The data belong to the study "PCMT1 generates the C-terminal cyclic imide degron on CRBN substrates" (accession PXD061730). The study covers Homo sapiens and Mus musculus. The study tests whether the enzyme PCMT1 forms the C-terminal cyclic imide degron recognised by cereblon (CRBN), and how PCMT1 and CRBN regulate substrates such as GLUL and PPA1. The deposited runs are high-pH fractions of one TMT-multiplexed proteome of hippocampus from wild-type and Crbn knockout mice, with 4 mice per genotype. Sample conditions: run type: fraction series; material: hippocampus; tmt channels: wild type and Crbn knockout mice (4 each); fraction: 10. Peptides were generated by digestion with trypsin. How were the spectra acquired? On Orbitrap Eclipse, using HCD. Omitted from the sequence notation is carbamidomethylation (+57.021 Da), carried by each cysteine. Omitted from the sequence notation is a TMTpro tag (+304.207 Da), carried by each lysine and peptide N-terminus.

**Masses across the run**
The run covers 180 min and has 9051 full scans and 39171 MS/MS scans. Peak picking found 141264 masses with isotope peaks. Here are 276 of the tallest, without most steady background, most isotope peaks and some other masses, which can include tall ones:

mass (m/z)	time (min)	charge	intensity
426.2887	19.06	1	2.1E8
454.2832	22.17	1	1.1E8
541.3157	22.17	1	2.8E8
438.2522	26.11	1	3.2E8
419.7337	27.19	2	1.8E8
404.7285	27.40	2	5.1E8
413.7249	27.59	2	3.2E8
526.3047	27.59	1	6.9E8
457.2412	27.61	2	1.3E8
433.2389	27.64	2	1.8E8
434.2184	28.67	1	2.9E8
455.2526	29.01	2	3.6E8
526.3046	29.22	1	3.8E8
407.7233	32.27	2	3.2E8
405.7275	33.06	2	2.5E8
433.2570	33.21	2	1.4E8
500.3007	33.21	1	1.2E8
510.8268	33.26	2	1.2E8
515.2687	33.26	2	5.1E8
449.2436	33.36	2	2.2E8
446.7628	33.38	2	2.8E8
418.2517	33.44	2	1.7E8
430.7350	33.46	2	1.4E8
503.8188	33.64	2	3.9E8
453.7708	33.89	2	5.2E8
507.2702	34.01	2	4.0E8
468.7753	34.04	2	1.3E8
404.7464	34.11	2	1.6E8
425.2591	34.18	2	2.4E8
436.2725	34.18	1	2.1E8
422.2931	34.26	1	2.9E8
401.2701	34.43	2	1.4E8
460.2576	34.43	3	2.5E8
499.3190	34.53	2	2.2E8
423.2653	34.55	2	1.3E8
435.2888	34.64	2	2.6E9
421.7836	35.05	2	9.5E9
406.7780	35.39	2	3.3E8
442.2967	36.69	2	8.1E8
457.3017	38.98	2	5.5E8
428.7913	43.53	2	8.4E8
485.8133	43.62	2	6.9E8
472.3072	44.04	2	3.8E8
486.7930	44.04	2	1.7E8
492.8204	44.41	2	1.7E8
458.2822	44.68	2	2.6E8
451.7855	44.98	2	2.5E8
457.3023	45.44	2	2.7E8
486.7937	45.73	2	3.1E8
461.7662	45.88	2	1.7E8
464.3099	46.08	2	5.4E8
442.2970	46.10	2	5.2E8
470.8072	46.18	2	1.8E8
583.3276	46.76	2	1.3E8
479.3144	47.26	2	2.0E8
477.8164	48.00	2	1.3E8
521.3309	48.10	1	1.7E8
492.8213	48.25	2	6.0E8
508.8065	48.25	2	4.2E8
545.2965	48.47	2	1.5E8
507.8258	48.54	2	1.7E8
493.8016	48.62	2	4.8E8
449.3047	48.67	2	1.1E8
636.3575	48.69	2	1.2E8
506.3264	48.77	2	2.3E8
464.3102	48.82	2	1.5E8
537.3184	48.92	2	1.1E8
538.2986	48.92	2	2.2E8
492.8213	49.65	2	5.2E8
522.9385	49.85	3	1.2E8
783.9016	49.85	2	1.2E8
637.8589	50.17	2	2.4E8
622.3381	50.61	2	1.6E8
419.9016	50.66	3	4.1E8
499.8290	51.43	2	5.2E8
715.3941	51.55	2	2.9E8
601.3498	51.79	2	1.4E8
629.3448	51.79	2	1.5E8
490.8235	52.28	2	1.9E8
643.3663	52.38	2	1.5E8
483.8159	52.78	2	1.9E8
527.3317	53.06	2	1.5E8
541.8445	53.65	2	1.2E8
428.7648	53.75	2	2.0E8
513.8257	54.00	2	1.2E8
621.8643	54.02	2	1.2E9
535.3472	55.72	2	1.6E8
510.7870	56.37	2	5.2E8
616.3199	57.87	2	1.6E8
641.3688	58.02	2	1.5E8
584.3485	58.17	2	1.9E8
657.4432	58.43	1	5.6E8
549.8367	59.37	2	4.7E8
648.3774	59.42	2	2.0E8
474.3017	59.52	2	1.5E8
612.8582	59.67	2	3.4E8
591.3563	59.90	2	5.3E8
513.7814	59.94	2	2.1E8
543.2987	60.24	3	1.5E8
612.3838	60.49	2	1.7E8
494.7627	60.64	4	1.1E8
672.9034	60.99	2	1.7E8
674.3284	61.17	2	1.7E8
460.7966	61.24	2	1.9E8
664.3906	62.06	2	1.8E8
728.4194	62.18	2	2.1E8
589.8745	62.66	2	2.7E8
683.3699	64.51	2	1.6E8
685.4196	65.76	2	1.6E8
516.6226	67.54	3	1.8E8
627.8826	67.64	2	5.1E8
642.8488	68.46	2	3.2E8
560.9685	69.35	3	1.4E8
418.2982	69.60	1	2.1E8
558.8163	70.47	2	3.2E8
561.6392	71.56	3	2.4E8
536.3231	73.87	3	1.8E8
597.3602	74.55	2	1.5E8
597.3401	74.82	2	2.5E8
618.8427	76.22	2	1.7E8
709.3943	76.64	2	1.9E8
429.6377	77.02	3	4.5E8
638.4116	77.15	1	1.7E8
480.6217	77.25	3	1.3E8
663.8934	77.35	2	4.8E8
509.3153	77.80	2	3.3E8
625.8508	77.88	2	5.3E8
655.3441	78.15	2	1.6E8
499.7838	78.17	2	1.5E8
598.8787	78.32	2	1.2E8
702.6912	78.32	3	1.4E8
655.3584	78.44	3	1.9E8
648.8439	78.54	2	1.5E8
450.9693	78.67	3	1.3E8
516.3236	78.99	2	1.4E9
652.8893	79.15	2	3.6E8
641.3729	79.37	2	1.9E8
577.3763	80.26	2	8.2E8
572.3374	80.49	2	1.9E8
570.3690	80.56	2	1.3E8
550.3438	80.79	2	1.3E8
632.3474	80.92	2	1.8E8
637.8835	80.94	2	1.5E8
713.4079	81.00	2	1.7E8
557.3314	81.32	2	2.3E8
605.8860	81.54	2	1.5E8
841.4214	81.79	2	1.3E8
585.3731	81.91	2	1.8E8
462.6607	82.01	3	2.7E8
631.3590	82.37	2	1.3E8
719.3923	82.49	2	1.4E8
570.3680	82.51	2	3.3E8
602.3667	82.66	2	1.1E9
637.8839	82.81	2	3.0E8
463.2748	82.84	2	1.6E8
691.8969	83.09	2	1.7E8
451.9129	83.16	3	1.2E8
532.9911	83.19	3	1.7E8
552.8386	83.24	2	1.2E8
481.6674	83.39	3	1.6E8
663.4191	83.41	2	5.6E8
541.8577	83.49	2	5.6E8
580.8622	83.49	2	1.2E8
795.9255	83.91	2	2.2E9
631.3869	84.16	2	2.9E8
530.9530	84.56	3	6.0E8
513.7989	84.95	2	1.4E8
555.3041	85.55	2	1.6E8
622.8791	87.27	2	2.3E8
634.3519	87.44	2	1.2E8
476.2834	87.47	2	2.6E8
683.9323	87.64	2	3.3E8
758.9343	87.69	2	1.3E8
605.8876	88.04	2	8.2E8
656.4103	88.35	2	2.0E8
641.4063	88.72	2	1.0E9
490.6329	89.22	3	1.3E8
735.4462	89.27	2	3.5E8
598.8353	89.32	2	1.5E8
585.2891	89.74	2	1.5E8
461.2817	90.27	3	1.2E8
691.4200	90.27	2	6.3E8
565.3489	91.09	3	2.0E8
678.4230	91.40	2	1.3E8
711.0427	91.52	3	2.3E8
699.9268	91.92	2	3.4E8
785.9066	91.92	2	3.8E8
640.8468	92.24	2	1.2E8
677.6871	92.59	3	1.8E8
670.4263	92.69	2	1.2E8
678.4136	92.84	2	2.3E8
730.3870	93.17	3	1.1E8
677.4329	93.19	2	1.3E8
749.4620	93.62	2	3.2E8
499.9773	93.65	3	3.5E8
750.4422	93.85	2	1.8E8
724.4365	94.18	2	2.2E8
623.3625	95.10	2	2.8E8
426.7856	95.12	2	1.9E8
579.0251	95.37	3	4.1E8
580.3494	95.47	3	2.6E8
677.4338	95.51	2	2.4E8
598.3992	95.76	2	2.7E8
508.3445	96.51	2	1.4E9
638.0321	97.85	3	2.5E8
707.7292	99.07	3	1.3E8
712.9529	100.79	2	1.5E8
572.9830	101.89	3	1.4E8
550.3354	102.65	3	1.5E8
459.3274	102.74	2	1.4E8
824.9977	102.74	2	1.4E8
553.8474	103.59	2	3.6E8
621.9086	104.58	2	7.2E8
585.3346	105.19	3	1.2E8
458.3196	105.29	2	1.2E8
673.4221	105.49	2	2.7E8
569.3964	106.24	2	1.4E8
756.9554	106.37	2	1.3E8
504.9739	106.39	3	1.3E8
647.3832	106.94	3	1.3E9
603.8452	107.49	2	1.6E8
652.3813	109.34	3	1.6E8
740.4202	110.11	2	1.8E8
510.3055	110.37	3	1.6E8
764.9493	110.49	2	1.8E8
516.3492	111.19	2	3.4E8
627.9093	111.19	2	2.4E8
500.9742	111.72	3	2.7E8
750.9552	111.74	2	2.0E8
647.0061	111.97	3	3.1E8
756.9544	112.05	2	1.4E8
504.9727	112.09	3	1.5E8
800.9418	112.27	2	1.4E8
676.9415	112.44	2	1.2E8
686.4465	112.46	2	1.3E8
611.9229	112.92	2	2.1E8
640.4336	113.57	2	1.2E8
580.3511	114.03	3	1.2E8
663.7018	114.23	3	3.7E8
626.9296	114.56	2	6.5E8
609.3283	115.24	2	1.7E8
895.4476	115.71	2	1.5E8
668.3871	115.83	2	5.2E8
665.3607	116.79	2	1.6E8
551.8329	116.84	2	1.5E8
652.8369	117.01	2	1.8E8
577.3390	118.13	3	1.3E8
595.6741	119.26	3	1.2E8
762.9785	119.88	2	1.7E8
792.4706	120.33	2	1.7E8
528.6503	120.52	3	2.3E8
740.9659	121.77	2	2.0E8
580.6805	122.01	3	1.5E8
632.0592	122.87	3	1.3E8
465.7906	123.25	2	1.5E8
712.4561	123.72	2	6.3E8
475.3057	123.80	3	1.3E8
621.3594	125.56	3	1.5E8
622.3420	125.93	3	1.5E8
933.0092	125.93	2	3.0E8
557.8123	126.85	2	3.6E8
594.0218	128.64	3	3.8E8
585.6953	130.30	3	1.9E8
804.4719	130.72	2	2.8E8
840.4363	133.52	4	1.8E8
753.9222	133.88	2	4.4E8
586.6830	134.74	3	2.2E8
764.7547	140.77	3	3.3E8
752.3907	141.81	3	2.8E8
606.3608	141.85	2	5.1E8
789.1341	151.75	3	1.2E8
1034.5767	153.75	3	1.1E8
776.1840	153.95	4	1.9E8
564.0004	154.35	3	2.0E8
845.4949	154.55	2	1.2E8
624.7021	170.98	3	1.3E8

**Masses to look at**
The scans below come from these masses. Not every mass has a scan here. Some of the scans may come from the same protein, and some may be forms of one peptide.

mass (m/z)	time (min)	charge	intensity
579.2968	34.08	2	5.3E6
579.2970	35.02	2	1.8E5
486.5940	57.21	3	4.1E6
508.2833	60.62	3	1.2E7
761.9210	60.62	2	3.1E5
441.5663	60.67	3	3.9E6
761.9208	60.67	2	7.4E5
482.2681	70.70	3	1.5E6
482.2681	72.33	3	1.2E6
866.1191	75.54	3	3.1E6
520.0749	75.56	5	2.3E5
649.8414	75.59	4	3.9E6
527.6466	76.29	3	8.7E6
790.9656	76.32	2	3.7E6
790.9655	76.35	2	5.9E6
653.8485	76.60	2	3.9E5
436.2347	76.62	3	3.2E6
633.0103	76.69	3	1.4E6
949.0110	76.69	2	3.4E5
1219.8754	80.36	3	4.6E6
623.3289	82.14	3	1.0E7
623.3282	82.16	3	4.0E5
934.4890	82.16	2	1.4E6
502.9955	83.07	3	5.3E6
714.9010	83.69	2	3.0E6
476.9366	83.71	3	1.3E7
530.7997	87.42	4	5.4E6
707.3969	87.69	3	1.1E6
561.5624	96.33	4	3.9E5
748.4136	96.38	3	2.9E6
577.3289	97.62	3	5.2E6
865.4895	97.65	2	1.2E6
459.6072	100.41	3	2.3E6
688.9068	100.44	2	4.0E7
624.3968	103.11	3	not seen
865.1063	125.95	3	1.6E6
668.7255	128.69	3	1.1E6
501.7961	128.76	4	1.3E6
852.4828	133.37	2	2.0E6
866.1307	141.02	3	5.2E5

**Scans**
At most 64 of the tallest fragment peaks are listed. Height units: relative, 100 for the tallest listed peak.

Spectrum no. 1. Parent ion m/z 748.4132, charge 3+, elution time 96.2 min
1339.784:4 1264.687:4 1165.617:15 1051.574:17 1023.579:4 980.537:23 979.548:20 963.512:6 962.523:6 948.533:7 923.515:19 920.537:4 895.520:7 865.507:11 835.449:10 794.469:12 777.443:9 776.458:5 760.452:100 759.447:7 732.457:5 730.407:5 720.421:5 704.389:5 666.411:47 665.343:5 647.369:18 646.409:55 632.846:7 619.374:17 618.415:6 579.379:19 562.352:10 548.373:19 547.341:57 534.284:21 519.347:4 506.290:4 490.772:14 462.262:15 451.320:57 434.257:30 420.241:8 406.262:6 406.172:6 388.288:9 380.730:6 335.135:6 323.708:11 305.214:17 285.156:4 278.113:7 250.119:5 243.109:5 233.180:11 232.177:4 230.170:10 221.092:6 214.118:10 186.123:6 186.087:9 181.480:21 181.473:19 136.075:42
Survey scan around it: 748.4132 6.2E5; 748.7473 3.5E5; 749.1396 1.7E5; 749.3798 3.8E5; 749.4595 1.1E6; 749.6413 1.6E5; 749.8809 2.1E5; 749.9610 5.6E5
Fragment ions:
136.075  imm Y
186.087  internal AN
186.123  internal VN-28
214.118  internal VN
221.092  internal YG
243.109  internal GAN
250.119  internal NY-28
278.113  internal NY
285.156  internal ANV
305.214  intact tag
335.135  internal NYG
406.172  internal NYGA
406.262  a1
434.257  b1
451.320  y1
519.347  a2
547.341  b2
562.352  y2-17
579.379  y2
618.415  a3
646.409  b3
666.411  y3
732.457  a4
760.452  b4
776.458  y4-18
777.443  y4-17
794.469  y4
865.507  y5
895.520  a5
923.515  b5
962.523  b6-18
963.512  b6-17
979.548  y6
980.537  b6
1023.579  a7
1051.574  b7
1165.617  b8
1264.687  b9
Suggested sequence: ELVNYGANVNAQSQK
Estimated confidence: confident
Other possibilities: none in contention

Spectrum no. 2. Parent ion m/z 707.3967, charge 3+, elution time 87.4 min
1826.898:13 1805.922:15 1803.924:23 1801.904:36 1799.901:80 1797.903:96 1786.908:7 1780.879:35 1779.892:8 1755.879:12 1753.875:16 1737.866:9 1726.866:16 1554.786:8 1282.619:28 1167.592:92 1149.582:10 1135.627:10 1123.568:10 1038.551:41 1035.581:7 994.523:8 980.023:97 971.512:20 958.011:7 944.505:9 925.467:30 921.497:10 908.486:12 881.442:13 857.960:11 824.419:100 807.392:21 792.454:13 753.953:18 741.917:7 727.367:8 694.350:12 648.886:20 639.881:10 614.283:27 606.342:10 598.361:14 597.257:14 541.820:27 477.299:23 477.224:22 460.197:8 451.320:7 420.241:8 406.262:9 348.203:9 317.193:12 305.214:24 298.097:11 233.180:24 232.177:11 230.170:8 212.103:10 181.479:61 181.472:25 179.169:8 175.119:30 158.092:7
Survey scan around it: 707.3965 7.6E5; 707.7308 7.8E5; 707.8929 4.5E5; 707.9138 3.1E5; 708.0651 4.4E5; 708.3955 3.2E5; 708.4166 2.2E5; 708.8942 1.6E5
Fragment ions:
158.092  y1-17
175.119  y1
298.097  internal HC
305.214  intact tag
317.193  y3
348.203  internal PLH
406.262  b1
460.197  y4-17
477.224  y4
477.299  b3^2
541.820  b4^2
597.257  y5-17
598.361  b5^2
614.283  y5
639.881  b6-18^2
648.886  b6^2
727.367  y6
753.953  b8^2
807.392  y7-17
824.419  y7
857.960  y12^2
925.467  y8
1038.551  y9
1149.582  y10-18
1167.592  y10
1282.619  y11
Suggested sequence: TKDELTPLHCAAR
Estimated confidence: confident
Other possibilities: none in contention

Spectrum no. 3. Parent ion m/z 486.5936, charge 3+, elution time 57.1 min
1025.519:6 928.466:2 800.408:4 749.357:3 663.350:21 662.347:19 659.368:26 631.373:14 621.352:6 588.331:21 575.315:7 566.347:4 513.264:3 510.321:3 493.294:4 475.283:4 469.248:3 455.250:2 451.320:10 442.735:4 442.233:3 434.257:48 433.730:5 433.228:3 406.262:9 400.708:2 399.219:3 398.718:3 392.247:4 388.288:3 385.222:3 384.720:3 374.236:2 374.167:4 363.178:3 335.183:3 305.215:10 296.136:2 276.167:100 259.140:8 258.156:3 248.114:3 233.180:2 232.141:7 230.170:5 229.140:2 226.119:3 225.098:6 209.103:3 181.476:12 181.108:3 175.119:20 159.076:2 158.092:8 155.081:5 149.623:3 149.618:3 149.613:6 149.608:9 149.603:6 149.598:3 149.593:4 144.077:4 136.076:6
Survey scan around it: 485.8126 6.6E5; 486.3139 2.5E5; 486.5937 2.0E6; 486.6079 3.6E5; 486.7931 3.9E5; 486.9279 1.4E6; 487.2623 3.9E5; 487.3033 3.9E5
Fragment ions:
155.081  internal PG
158.092  y1-17
159.076  internal SA
175.119  y1
181.108  internal AH-28
209.103  internal AH
225.098  internal HS
226.119  internal PGA
258.156  y2-18
259.140  y2-17
276.167  y2
296.136  internal AHS
305.215  intact tag
363.178  internal PGAH
374.167  y3-17
398.718  b5^2
406.262  a1
433.228  b6-18^2
434.257  b1
442.233  b6^2
575.315  y5
588.331  b3
631.373  a4
659.368  b4
662.347  y6
Suggested sequence: EPGAHSALDTR
Estimated confidence: confident
Other possibilities: none in contention

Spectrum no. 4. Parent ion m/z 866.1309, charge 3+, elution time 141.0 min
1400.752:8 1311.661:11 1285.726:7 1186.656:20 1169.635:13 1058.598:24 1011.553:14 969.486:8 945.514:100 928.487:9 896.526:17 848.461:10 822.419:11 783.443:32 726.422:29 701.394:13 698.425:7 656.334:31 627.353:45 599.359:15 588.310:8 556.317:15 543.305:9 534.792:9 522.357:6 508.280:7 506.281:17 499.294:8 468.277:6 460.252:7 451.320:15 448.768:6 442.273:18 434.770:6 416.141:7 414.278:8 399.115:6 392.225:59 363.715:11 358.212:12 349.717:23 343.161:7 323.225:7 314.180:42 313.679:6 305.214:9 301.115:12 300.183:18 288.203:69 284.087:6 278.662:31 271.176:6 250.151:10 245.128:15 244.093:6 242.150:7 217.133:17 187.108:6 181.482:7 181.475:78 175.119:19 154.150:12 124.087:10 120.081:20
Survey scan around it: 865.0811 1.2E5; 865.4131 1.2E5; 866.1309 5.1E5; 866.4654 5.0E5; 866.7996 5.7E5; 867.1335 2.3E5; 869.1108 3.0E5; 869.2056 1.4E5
Fragment ions:
120.081  imm F
175.119  y1
217.133  internal PF-28
242.150  internal QL
244.093  internal QD
245.128  internal PF
250.151  b2^2
271.176  y2-17
278.662  b3^2
288.203  y2
301.115  internal DGQ
305.214  intact tag
314.180  b4^2
343.161  internal QDV
358.212  internal LPF
363.715  b5^2
392.225  b6^2
414.278  a1
416.141  internal DGQD
442.273  b1
448.768  b7^2
460.252  y4
499.294  b2
506.281  b8^2
534.792  b9^2
556.317  b3
588.310  y5
599.359  a4
627.353  b4
656.334  b11^2
698.425  a5
701.394  y6
726.422  b5
783.443  b6
848.461  y7
896.526  b7
928.487  y8-17
945.514  y8
1011.553  b8
1058.598  y9
1169.635  y10-17
1186.656  y10
1285.726  y11
1311.661  b11
1400.752  y12
Suggested sequence: HGGAVGIDGQDVQLPFLQGDLR
Estimated confidence: confident
Other possibilities: none in contention

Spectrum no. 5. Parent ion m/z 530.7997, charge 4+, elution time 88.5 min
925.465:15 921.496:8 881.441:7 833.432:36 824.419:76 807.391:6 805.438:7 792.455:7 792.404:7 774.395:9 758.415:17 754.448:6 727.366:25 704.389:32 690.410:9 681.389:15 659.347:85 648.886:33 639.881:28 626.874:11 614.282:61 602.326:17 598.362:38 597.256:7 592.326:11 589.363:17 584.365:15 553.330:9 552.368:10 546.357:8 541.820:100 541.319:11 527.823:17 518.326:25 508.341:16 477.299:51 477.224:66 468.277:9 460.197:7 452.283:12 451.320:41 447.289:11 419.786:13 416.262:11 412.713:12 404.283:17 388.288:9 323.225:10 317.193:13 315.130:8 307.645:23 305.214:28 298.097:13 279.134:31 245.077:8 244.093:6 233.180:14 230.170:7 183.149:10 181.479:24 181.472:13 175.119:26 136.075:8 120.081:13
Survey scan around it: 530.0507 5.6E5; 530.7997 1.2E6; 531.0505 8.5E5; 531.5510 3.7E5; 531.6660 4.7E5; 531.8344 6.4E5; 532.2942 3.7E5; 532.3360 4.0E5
The same neutral mass as scan 2, at another charge. The peaks in common include that scan's b6^2, y1, y3, y4, y5, y6, y7 and y8.
Fragment ions:
175.119  y1
245.077  internal DE
298.097  internal HC
305.214  intact tag
307.645  y5^2
317.193  y3
412.713  y7^2
419.786  b2^2
460.197  y4-17
477.224  y4
477.299  b3^2
541.820  b4^2
589.363  b5-18^2
597.256  y5-17
598.362  b5^2
614.282  y5
639.881  b6-18^2
648.886  b6^2
727.366  y6
807.391  y7-17
824.419  y7
925.465  y8
Suggested sequence: TKDELTPLHCAAR
Estimated confidence: confident
Other possibilities: none in contention

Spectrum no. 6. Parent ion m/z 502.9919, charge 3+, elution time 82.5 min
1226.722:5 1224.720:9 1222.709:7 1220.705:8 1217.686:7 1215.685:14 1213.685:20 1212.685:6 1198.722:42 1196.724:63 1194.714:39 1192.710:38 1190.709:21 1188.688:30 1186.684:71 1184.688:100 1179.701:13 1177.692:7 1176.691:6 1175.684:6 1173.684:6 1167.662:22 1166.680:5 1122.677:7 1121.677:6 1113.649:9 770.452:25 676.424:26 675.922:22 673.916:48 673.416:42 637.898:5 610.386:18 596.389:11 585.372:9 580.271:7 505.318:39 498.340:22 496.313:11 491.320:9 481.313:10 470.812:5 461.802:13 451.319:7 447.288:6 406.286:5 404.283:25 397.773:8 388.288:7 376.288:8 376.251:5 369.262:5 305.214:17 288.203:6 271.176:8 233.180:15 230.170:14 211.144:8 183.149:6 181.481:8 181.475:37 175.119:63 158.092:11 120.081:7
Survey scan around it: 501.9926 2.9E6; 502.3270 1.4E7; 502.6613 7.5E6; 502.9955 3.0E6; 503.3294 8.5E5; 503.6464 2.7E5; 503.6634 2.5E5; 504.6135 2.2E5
Fragment ions:
158.092  y1-17
175.119  y1
271.176  y2-17
288.203  y2
305.214  intact tag
369.262  b1^2
397.773  b2^2
461.802  b3^2
481.313  y4-17
496.313  b4-18^2
498.340  y4
505.318  b4^2
585.372  y5
610.386  b6^2
770.452  y7
Suggested sequence: KGQSPLLR
Estimated confidence: confident
Other possibilities: none in contention

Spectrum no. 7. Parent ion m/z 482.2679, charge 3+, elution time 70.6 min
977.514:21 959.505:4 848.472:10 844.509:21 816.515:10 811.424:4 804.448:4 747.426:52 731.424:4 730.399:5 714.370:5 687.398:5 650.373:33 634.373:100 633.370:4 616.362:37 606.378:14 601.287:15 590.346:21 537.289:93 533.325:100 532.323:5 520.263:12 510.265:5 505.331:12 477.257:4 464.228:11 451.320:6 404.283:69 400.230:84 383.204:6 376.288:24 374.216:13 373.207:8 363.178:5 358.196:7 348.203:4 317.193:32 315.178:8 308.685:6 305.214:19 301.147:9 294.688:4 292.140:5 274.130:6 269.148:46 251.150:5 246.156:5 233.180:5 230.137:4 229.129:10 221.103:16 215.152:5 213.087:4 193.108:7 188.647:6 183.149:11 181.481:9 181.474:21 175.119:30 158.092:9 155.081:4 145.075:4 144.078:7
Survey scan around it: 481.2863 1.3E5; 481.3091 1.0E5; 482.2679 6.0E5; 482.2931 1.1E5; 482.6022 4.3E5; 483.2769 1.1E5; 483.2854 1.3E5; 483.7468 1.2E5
Fragment ions:
158.092  y1-17
175.119  y1
229.129  y2-17
246.156  y2
251.150  internal LH
269.148  y5-64^2
301.147  y5^2
305.214  intact tag
317.193  y3
348.203  internal PLH
376.288  a1
400.230  y4-64
404.283  b1
464.228  y4
505.331  a2
533.325  b2
537.289  y5-64
601.287  y5
606.378  a3
616.362  b3-18
634.373  b3
650.373  y6-64
714.370  y6
731.424  b4
747.426  y7-64
811.424  y7
816.515  a5
844.509  b5
848.472  y8-64
977.514  y9-64
Suggested sequence: VETPLHM(ox)AAR
Estimated confidence: confident
Other possibilities: none in contention

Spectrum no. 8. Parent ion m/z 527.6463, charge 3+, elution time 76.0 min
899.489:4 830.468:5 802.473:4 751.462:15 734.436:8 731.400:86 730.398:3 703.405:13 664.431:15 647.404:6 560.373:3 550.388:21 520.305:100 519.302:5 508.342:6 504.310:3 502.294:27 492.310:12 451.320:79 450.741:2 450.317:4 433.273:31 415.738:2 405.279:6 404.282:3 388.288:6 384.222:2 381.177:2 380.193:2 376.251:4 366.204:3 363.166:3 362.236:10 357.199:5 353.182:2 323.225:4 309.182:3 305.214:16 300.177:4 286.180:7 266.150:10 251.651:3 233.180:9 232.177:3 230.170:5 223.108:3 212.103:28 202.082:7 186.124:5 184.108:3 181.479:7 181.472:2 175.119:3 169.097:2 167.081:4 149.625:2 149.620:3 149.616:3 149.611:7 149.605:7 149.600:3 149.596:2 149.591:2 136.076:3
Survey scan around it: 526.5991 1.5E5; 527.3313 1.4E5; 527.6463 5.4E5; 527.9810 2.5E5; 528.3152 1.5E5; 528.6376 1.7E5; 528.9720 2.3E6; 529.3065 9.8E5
Fragment ions:
184.108  internal PN-28
202.082  internal SN
212.103  internal PN
305.214  intact tag
362.236  b1
405.279  a2
433.273  b2
451.320  y1
492.310  a3
502.294  b3-18
520.305  b3
550.388  y2
647.404  y3-17
664.431  y3
703.405  a5
731.400  b5
734.436  y4-17
751.462  y4
802.473  a6
830.468  b6
899.489  b7-18
Suggested sequence: GASPNVSNVK
Estimated confidence: confident
Other possibilities: none in contention

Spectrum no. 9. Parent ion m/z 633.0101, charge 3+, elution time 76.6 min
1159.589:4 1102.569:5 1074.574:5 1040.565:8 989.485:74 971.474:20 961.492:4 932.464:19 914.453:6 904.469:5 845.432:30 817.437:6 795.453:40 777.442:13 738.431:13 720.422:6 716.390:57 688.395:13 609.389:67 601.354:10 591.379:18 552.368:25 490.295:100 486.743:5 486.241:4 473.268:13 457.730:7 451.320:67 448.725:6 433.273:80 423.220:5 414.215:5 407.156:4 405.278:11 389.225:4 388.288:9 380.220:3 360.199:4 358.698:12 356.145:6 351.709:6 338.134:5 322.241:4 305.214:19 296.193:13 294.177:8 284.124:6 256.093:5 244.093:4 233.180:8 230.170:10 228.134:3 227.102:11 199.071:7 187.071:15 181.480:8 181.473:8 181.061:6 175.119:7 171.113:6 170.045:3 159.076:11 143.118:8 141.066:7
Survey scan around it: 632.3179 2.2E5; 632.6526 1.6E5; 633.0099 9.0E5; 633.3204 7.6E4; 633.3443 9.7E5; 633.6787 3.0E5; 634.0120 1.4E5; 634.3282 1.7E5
Fragment ions:
141.066  internal GT-18
143.118  internal GL-28
159.076  internal GT
171.113  internal GL
187.071  internal GE
227.102  internal PE
228.134  internal GLG
244.093  internal GEG
284.124  internal GPE
296.193  y3-18^2
305.214  intact tag
338.134  internal PEE-18
356.145  internal PEE
389.225  y5-18^2
405.278  a1
433.273  b1
451.320  y1
473.268  b2-17
490.295  b2
552.368  y2
591.379  y3-18
609.389  y3
688.395  a4
716.390  b4
720.422  y4-18
738.431  y4
777.442  y5-18
795.453  y5
817.437  a5
845.432  b5
904.469  a6
914.453  b6-18
932.464  b6
961.492  a7
971.474  b7-18
989.485  b7
1074.574  a8
1102.569  b8
1159.589  b9
Suggested sequence: QGPEESGLGEGTK
Estimated confidence: confident
Other possibilities: none in contention

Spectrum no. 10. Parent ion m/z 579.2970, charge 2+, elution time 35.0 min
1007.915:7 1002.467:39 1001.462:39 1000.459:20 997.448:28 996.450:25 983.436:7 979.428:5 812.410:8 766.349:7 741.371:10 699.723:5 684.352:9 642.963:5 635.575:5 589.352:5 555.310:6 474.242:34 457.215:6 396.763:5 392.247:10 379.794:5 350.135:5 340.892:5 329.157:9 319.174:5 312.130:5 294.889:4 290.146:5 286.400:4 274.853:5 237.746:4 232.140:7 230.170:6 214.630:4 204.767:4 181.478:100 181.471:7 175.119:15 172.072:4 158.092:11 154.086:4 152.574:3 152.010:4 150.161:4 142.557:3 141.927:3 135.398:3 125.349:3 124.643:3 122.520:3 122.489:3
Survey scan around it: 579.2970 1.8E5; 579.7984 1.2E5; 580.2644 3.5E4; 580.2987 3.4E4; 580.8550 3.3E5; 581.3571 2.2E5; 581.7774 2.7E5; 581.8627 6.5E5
Fragment ions:
158.092  y1-17
175.119  y1
232.140  y2
329.157  y3-17
350.135  internal YEG
392.247  b1
457.215  y5-17
474.242  y5
555.310  b2
684.352  b3
741.371  b4
766.349  y7
812.410  b5
Suggested sequence: SYEGANGR
Estimated confidence: confident
Other possibilities: none in contention

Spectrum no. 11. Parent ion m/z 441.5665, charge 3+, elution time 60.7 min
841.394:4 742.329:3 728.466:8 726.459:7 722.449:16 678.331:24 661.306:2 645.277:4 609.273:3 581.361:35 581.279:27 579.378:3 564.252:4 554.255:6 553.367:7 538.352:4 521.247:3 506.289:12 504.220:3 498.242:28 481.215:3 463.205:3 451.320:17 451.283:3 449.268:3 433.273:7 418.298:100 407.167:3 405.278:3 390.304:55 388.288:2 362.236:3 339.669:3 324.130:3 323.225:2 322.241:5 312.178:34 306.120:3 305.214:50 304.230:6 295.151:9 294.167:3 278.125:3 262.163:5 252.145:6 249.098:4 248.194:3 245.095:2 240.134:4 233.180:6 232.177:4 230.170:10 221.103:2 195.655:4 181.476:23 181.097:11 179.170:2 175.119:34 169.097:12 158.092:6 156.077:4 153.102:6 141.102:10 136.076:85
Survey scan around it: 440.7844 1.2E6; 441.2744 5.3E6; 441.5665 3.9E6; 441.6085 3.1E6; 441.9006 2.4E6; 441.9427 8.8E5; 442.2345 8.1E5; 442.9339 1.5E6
Fragment ions:
136.076  imm Y
158.092  y1-17
175.119  y1
245.095  internal PM(ox)
294.167  y2-18
295.151  y2-17
305.214  intact tag
306.120  internal GEH-18
312.178  y2
324.130  internal GEH
390.304  a1
418.298  b1
481.215  y4-17
498.242  y4
553.367  a2
581.279  y5-64
581.361  b2
645.277  y5
678.331  y6-64
742.329  y6
841.394  y7-64
Suggested sequence: IYPM(ox)GEHR
Estimated confidence: confident
Other possibilities: none in contention

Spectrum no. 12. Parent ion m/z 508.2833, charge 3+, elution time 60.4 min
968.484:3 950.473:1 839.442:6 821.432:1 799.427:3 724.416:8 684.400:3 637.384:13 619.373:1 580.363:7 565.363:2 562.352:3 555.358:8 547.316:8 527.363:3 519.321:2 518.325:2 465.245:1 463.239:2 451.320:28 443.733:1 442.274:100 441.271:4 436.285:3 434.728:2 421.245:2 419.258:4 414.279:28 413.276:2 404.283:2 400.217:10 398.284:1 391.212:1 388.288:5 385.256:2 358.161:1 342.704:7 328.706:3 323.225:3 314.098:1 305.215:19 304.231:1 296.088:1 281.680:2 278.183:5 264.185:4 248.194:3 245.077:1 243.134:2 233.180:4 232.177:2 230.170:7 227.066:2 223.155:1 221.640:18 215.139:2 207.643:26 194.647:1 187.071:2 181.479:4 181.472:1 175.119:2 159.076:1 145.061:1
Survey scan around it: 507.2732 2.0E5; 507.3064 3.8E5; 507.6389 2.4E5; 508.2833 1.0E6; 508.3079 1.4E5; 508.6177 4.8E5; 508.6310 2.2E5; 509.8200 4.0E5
Fragment ions:
145.061  internal SG
159.076  internal GE-28
187.071  internal GE
215.139  internal IE-28
221.640  b1^2
227.066  internal ED-18
243.134  internal IE
245.077  internal ED
278.183  b2^2
281.680  y2-18^2
305.215  intact tag
342.704  b3^2
358.161  internal IED
391.212  b4-18^2
400.217  b4^2
414.279  a1
434.728  b5-18^2
442.274  b1
443.733  b5^2
451.320  y1
463.239  b6-18^2
527.363  a2
555.358  b2
562.352  y2-18
580.363  y2
619.373  y3-18
637.384  y3
684.400  b3
724.416  y4
799.427  b4
821.432  y5-18
839.442  y5
950.473  y6-18
968.484  y6
Suggested sequence: HIEDSGEK
Estimated confidence: confident
Other possibilities: none in contention

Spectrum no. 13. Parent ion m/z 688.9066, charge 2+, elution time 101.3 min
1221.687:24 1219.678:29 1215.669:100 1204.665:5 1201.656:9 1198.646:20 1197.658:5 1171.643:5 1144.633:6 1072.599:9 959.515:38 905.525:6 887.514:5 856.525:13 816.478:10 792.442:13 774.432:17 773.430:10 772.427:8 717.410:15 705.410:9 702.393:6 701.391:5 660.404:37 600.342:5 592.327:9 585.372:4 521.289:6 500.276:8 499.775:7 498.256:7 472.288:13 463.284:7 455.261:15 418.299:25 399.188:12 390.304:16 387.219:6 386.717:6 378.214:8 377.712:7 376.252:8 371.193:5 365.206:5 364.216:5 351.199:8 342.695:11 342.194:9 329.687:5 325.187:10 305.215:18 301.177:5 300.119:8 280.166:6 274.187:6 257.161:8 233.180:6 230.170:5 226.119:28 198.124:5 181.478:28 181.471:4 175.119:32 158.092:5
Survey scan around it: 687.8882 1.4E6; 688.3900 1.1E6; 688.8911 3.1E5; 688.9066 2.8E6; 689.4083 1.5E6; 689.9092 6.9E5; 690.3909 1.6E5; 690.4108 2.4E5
Fragment ions:
158.092  y1-17
175.119  y1
257.161  y2-17
274.187  y2
305.215  intact tag
455.261  y4-17
472.288  y4
521.289  b2
585.372  y5
592.327  b3
705.410  b4
774.432  b5-18
792.442  b5
856.525  y8
887.514  b6-18
905.525  b6
Suggested sequence: SEALSLPTVR
Estimated confidence: confident
Other possibilities: none in contention

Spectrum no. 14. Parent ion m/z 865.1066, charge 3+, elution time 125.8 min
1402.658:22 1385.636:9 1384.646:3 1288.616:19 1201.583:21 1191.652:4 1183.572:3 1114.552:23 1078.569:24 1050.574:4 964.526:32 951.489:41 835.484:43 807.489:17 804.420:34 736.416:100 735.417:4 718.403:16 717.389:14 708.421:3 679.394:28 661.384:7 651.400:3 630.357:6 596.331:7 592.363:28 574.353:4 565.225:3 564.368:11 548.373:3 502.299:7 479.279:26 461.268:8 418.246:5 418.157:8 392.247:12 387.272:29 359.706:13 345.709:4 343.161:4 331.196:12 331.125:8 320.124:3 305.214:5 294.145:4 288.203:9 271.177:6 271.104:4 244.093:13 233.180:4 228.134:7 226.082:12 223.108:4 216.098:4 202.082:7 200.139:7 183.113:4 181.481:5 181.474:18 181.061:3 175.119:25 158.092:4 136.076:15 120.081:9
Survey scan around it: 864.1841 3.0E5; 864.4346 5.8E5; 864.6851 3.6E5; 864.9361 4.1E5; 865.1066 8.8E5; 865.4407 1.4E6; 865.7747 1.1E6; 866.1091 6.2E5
Fragment ions:
120.081  imm F
136.076  imm Y
158.092  y1-17
175.119  y1
200.139  internal NL-28
202.082  internal NS
216.098  internal SQ
226.082  internal EN-18
228.134  internal NL
244.093  internal EN
271.177  y2-17
288.203  y2
305.214  intact tag
331.125  internal SQD
343.161  internal VEN
387.272  y3
392.247  b1
418.157  internal SSQD
461.268  b2-18
479.279  b2
502.299  y4
564.368  a3
574.353  b3-18
592.363  b3
630.357  y5
651.400  a4
661.384  b4-18
679.394  b4
708.421  a5
717.389  y6
718.403  b5-18
736.416  b5
804.420  y7
807.489  a6
835.484  b6
951.489  y8
964.526  b7
1050.574  a8
1078.569  b8
1114.552  y9
1183.572  y10-18
1191.652  b9
1201.583  y10
1288.616  y11
1384.646  y12-18
1385.636  y12-17
1402.658  y12
Suggested sequence: SSLSGVENLNSSYFSSQDVLR
Estimated confidence: confident
Other possibilities: none in contention

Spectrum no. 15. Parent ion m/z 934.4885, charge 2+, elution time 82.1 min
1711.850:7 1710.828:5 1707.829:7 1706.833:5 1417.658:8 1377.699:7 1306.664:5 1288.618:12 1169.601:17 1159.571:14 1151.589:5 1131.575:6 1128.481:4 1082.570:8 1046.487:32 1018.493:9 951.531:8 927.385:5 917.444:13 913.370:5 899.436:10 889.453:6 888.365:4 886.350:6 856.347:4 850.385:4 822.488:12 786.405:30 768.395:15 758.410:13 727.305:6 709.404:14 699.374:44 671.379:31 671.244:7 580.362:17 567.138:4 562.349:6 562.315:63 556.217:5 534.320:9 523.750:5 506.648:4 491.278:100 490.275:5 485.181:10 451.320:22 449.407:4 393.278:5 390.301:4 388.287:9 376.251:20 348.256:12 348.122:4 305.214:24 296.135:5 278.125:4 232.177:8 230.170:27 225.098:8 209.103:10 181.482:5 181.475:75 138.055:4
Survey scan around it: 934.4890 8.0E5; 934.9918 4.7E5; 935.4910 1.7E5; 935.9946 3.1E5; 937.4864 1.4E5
Fragment ions:
209.103  internal AH
225.098  internal HS
278.125  internal AHS-18
296.135  internal AHS
305.214  intact tag
348.122  internal SME
348.256  a1
376.251  b1
451.320  y1
485.181  internal HSME
491.278  b2
523.750  b7^2
534.320  a3
562.315  b3
562.349  y2-18
580.362  y2
671.379  a4
699.374  b4
709.404  y3
758.410  a5
768.395  b5-18
786.405  b5
822.488  y4
889.453  a6
899.436  b6-18
917.444  b6
951.531  y5
1018.493  a7
1046.487  b7
1082.570  y6
1131.575  a8
1151.589  y7-18
1159.571  b8
1169.601  y7
1288.618  b9
1306.664  y8
1377.699  y9
1417.658  b10
Suggested sequence: ADAHSMELEEK
Estimated confidence: confident
Other possibilities: none in contention

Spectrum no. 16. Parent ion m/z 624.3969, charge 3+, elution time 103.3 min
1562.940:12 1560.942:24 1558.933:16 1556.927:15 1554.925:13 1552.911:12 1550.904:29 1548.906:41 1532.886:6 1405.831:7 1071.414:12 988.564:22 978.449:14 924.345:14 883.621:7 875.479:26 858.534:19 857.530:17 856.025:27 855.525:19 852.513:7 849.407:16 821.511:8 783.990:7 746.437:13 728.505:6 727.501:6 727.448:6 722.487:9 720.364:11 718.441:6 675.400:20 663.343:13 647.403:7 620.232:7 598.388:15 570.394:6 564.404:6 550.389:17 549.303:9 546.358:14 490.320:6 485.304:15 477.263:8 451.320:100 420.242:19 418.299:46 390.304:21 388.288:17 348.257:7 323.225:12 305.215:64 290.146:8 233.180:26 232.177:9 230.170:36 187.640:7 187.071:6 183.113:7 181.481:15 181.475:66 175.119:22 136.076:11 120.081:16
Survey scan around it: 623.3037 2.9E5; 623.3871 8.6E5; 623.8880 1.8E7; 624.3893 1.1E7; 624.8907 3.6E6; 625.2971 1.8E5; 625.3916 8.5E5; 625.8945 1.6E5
Fragment ions:
305.215  intact tag
390.304  a1
418.299  b1
451.320  y1
485.304  y7^3
546.358  b2
647.403  a3
675.400  b3
718.441  y7-18^2
727.448  y7^2
746.437  b4
875.479  b5
883.621  y2
988.564  b6
Suggested sequence: LQEAEIKK
Estimated confidence: confident
Other possibilities: none in contention

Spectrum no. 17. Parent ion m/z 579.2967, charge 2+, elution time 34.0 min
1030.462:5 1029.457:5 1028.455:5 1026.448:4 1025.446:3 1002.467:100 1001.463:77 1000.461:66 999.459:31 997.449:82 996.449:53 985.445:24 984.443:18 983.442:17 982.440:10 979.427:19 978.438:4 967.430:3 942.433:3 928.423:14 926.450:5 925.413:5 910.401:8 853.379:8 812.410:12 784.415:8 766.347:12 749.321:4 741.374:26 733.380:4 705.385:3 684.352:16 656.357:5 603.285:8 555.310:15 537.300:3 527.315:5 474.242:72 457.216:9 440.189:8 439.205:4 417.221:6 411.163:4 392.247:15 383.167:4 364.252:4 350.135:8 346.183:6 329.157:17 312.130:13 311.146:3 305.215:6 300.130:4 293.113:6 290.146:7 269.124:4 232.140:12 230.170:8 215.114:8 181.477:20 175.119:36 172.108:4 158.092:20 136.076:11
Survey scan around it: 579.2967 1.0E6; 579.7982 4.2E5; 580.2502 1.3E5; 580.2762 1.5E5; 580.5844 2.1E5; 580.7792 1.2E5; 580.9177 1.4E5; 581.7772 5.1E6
The same precursor as scan 10. Recurring here: that scan's b2, b3, b4, b5, y1, y2, y5 and y7.
Fragment ions:
136.076  imm Y
158.092  y1-17
175.119  y1
215.114  y2-17
232.140  y2
300.130  internal GANG
305.215  intact tag
329.157  y3-17
346.183  y3
350.135  internal YEG
364.252  a1
392.247  b1
417.221  y4
457.216  y5-17
474.242  y5
527.315  a2
537.300  b2-18
555.310  b2
603.285  y6
656.357  a3
684.352  b3
741.374  b4
749.321  y7-17
766.347  y7
784.415  a5
812.410  b5
926.450  b6
Suggested sequence: SYEGANGR
Estimated confidence: confident
Other possibilities: none in contention

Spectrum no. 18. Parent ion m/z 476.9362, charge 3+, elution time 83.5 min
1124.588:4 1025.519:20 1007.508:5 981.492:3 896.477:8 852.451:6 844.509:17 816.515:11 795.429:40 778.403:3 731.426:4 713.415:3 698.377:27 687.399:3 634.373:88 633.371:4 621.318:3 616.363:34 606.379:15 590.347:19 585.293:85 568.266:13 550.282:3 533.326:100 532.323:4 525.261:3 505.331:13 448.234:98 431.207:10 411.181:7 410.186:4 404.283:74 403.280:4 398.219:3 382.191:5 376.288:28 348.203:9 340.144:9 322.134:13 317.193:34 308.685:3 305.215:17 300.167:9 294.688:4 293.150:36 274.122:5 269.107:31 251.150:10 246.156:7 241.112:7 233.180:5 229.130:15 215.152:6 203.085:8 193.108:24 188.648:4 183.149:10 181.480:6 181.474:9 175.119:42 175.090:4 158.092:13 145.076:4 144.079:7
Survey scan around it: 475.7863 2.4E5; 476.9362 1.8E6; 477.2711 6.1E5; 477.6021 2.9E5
Relative to scan 7, the neutral mass is about 16.00 Da lighter. Recurring here: that scan's b1, b2, b3, b4, b5, y1, y2 and y3. Moved by the same mass, divided by the ion's charge: scan 7's y4 to 448.234, y5 to 585.293, y5^2 to 293.150, y6 to 698.377, y7 to 795.429.
Fragment ions:
158.092  y1-17
175.090  internal MA-28
175.119  y1
203.085  internal MA
229.130  y2-17
241.112  internal HM-28
246.156  y2
251.150  internal LH
269.107  internal HM
274.122  internal MAA
293.150  y5^2
300.167  y3-17
305.215  intact tag
317.193  y3
340.144  internal HMA
348.203  internal PLH
376.288  a1
382.191  internal LHM
398.219  y7^2
404.283  b1
411.181  internal HMAA
431.207  y4-17
448.234  y4
505.331  a2
533.326  b2
550.282  internal PLHMA
568.266  y5-17
585.293  y5
606.379  a3
616.363  b3-18
621.318  internal PLHMAA
634.373  b3
698.377  y6
713.415  b4-18
731.426  b4
778.403  y7-17
795.429  y7
816.515  a5
844.509  b5
896.477  y8
1007.508  y9-18
1025.519  y9
Suggested sequence: VETPLHMAAR
Estimated confidence: confident
Other possibilities: none in contention

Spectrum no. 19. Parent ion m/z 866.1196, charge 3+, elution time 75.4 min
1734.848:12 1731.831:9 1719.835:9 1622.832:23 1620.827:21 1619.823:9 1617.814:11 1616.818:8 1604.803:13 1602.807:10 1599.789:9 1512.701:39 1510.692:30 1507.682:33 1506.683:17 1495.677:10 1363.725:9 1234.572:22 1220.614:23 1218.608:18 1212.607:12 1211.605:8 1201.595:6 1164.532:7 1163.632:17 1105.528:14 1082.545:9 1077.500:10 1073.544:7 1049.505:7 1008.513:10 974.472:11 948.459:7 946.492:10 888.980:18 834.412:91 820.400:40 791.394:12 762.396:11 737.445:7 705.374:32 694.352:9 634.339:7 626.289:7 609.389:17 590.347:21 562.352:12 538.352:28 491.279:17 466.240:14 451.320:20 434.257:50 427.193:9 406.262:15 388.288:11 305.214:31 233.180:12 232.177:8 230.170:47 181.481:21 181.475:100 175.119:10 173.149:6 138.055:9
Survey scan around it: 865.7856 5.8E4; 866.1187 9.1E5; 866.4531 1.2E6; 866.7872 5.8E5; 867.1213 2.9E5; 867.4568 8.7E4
Fragment ions:
305.214  intact tag
406.262  a1
427.193  internal PSNQ
434.257  b1
451.320  y1
491.279  b2
538.352  y2
562.352  a3
590.347  b3
609.389  y3
626.289  internal PSNQQA
705.374  b4
737.445  y4
820.400  b5
888.980  y13^2
946.492  y14^2
948.459  b6
1049.505  a7
1073.544  y17-17^2
1077.500  b7
1163.632  y8
1164.532  b8
1599.789  b12-18
1617.814  b12
Suggested sequence: EGVDDQESLRPSNQQASK
Estimated confidence: confident
Other possibilities: none in contention

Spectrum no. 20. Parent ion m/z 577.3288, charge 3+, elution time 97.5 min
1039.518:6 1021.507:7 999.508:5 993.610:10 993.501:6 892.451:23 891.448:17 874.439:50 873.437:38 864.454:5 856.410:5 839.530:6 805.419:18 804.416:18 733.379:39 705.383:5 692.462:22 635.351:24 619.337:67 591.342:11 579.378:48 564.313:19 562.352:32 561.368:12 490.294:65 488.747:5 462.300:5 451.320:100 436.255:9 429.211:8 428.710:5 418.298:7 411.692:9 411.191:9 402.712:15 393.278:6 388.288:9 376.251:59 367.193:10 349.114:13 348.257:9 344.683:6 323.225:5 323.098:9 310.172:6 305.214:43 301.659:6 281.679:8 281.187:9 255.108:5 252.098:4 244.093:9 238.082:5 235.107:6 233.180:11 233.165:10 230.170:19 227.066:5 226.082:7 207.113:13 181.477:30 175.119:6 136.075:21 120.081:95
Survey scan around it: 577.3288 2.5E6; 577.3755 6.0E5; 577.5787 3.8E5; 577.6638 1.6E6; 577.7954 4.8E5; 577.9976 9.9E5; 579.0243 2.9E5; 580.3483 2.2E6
Fragment ions:
120.081  imm F
207.113  internal SF-28
226.082  internal NE-18
235.107  internal SF
244.093  internal NE
281.679  y2-17^2
305.214  intact tag
348.257  a1
376.251  b1
451.320  y1
462.300  a2
490.294  b2
561.368  y2-18
562.352  y2-17
579.378  y2
591.342  a3
619.337  b3
692.462  y3
705.383  a4
733.379  b4
804.416  b5
805.419  b5 M+1
839.530  y4
873.437  b6-18
891.448  b6
Suggested sequence: ANENASFLQK
Estimated confidence: confident
Other possibilities: none in contention

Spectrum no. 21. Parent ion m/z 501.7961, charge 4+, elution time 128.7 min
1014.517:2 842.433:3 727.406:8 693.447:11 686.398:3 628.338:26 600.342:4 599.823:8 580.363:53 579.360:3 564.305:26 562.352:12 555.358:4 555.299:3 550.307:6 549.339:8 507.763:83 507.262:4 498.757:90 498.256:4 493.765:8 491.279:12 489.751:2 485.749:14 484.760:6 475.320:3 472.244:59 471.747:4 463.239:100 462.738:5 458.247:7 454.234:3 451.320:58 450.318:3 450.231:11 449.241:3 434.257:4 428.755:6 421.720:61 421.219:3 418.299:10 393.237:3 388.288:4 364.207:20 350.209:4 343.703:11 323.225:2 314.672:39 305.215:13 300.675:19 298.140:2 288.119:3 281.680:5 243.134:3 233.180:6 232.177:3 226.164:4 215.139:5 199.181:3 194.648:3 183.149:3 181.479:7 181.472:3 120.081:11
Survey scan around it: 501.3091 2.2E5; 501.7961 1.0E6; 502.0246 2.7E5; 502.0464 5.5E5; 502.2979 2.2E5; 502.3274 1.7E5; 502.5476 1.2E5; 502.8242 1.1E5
Fragment ions:
215.139  internal LE-28
226.164  y1^2
243.134  internal LE
281.680  y2-18^2
288.119  internal DTA
305.215  intact tag
314.672  b3^2
364.207  b4^2
421.720  b5^2
434.257  b1
451.320  y1
463.239  b6-18^2
472.244  b6^2
491.279  b2
498.757  b7-18^2
507.763  b7^2
555.299  b8-18^2
562.352  y2-18
564.305  b8^2
580.363  y2
599.823  b9^2
600.342  a3
628.338  b3
693.447  y3
727.406  b4
842.433  b5
1014.517  b7
Suggested sequence: EGHVDTALALLEK
Estimated confidence: confident
Other possibilities: none in contention

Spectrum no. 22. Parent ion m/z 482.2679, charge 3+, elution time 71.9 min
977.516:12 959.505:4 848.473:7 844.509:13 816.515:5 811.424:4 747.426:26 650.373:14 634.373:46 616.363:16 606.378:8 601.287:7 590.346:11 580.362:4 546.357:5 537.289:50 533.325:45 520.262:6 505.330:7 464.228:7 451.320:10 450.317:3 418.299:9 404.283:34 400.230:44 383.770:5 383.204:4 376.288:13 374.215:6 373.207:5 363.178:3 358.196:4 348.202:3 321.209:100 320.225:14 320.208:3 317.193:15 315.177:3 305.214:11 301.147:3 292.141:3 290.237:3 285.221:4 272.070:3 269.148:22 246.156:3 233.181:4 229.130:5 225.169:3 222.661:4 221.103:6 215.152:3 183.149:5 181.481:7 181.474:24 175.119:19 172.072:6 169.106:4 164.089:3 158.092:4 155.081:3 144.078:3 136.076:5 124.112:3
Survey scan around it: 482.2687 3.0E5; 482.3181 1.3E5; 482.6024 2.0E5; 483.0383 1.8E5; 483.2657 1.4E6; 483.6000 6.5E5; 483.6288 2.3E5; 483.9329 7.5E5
Same precursor as scan 7. The peaks in common include scan 7's b5, y1, y2, y3, y4, y5, y5^2 and y7.
Fragment ions:
158.092  y1-17
175.119  y1
229.130  y2-17
246.156  y2
269.148  y5-64^2
301.147  y5^2
305.214  intact tag
317.193  y3
348.202  internal PLH
376.288  a1
400.230  y4-64
404.283  b1
464.228  y4
505.330  a2
533.325  b2
537.289  y5-64
601.287  y5
606.378  a3
616.363  b3-18
634.373  b3
650.373  y6-64
747.426  y7-64
811.424  y7
816.515  a5
844.509  b5
848.473  y8-64
977.516  y9-64
Suggested sequence: VETPLHM(ox)AAR
Estimated confidence: confident
Other possibilities: none in contention

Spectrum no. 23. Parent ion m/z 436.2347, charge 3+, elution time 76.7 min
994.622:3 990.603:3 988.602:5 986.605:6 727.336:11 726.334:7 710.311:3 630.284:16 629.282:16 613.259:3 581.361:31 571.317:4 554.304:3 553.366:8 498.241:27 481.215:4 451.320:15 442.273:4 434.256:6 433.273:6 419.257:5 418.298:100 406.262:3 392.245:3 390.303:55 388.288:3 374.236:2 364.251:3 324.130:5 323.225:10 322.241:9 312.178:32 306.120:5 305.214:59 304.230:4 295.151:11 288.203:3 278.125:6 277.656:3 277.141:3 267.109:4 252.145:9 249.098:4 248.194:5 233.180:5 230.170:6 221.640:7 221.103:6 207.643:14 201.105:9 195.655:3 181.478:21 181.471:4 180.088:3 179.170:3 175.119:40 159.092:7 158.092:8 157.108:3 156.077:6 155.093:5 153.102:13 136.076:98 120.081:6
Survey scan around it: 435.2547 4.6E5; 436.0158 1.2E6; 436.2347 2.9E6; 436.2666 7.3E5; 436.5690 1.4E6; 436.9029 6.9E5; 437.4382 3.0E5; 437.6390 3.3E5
Relative to scan 11, this peptide measures about 16.00 Da lighter. The peaks in common include that scan's b1, b2, y1, y2 and y4. Moved by the same mass: scan 11's y5 to 629.282, y6 to 726.334.
Fragment ions:
136.076  imm Y
157.108  y1-18
158.092  y1-17
175.119  y1
249.098  internal EH-18
267.109  internal EH
295.151  y2-17
305.214  intact tag
306.120  internal GEH-18
312.178  y2
324.130  internal GEH
390.303  a1
418.298  b1
481.215  y4-17
498.241  y4
553.366  a2
581.361  b2
629.282  y5
726.334  y6
Suggested sequence: IYPMGEHR
Estimated confidence: confident
Other possibilities: none in contention

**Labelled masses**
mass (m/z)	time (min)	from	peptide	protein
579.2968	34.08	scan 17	SYEGANGR	Chgb
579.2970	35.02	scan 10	SYEGANGR	Chgb
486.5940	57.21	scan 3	EPGAHSALDTR	Chgb
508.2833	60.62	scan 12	HIEDSGEK	Chgb
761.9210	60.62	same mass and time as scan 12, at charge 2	HIEDSGEK	Chgb
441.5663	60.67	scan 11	IYPM(ox)GEHR	Chgb
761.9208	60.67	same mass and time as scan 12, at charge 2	HIEDSGEK	Chgb
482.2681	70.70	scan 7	VETPLHM(ox)AAR	Ank1
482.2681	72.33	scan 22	VETPLHM(ox)AAR	Ank1
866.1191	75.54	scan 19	EGVDDQESLRPSNQQASK	Chgb
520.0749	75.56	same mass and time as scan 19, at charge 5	EGVDDQESLRPSNQQASK	Chgb
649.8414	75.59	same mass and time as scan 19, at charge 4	EGVDDQESLRPSNQQASK	Chgb
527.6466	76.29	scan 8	GASPNVSNVK	Ank1
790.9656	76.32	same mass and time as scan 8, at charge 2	GASPNVSNVK	Ank1
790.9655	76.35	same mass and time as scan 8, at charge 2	GASPNVSNVK	Ank1
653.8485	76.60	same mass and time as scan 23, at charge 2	IYPMGEHR	Chgb
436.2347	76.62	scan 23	IYPMGEHR	Chgb
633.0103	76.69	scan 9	QGPEESGLGEGTK	Myo18a
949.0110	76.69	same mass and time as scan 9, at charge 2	QGPEESGLGEGTK	Myo18a
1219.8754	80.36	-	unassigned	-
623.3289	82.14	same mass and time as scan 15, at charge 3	ADAHSMELEEK	Chgb
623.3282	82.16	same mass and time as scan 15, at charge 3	ADAHSMELEEK	Chgb
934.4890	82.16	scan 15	ADAHSMELEEK	Chgb
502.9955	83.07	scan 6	KGQSPLLR	Myo18a
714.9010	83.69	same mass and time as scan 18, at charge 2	VETPLHMAAR	Ank1
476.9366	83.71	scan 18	VETPLHMAAR	Ank1
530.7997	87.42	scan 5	TKDELTPLHCAAR	Ank1
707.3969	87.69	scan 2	TKDELTPLHCAAR	Ank1
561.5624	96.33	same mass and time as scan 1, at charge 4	ELVNYGANVNAQSQK	Ank1
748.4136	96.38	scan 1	ELVNYGANVNAQSQK	Ank1
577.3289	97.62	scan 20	ANENASFLQK	Clip1
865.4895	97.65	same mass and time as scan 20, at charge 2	ANENASFLQK	Clip1
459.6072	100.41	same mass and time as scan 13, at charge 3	SEALSLPTVR	Zbtb18
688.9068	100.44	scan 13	SEALSLPTVR	Zbtb18
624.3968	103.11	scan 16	LQEAEIKK	a variant or close relative of Clip1
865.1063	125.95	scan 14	SSLSGVENLNSSYFSSQDVLR	Zbtb18
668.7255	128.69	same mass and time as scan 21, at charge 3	EGHVDTALALLEK	Ank1
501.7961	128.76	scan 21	EGHVDTALALLEK	Ank1
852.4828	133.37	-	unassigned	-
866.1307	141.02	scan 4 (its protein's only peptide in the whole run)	HGGAVGIDGQDVQLPFLQGDLR	Vwf (rests on one peptide)

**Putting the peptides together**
- Scans 1, 2, 5, 7, 8, 18, 21 and 22: 5 peptides of Ankyrin-1 (Ank1, Q02357). These scans cover residues 92-106, 265-277, 423-442 and 509-521 of its 1862 residues.
- Scans 3, 10, 11, 12, 15, 17, 19 and 23: 6 peptides of Secretogranin-1 (Chgb, P16014). These scans cover residues 131-148, 170-177, 186-193, 216-226, 408-415 and 423-433 of its 677 residues.
- Scans 6 and 9: 2 peptides of Unconventional myosin-XVIIIa (Myo18a, Q9JMH9). These scans cover residues 731-743 and 909-916 of its 2050 residues.
- Scans 13 and 14: 2 peptides of Zinc finger and BTB domain-containing protein 18 (Zbtb18, Q9WUK6). These scans cover residues 246-266 and 500-509 of its 522 residues.
- Scans 16 and 20: 2 peptides of CAP-Gly domain-containing linker protein 1 (Clip1, Q922J3) or of its close relatives.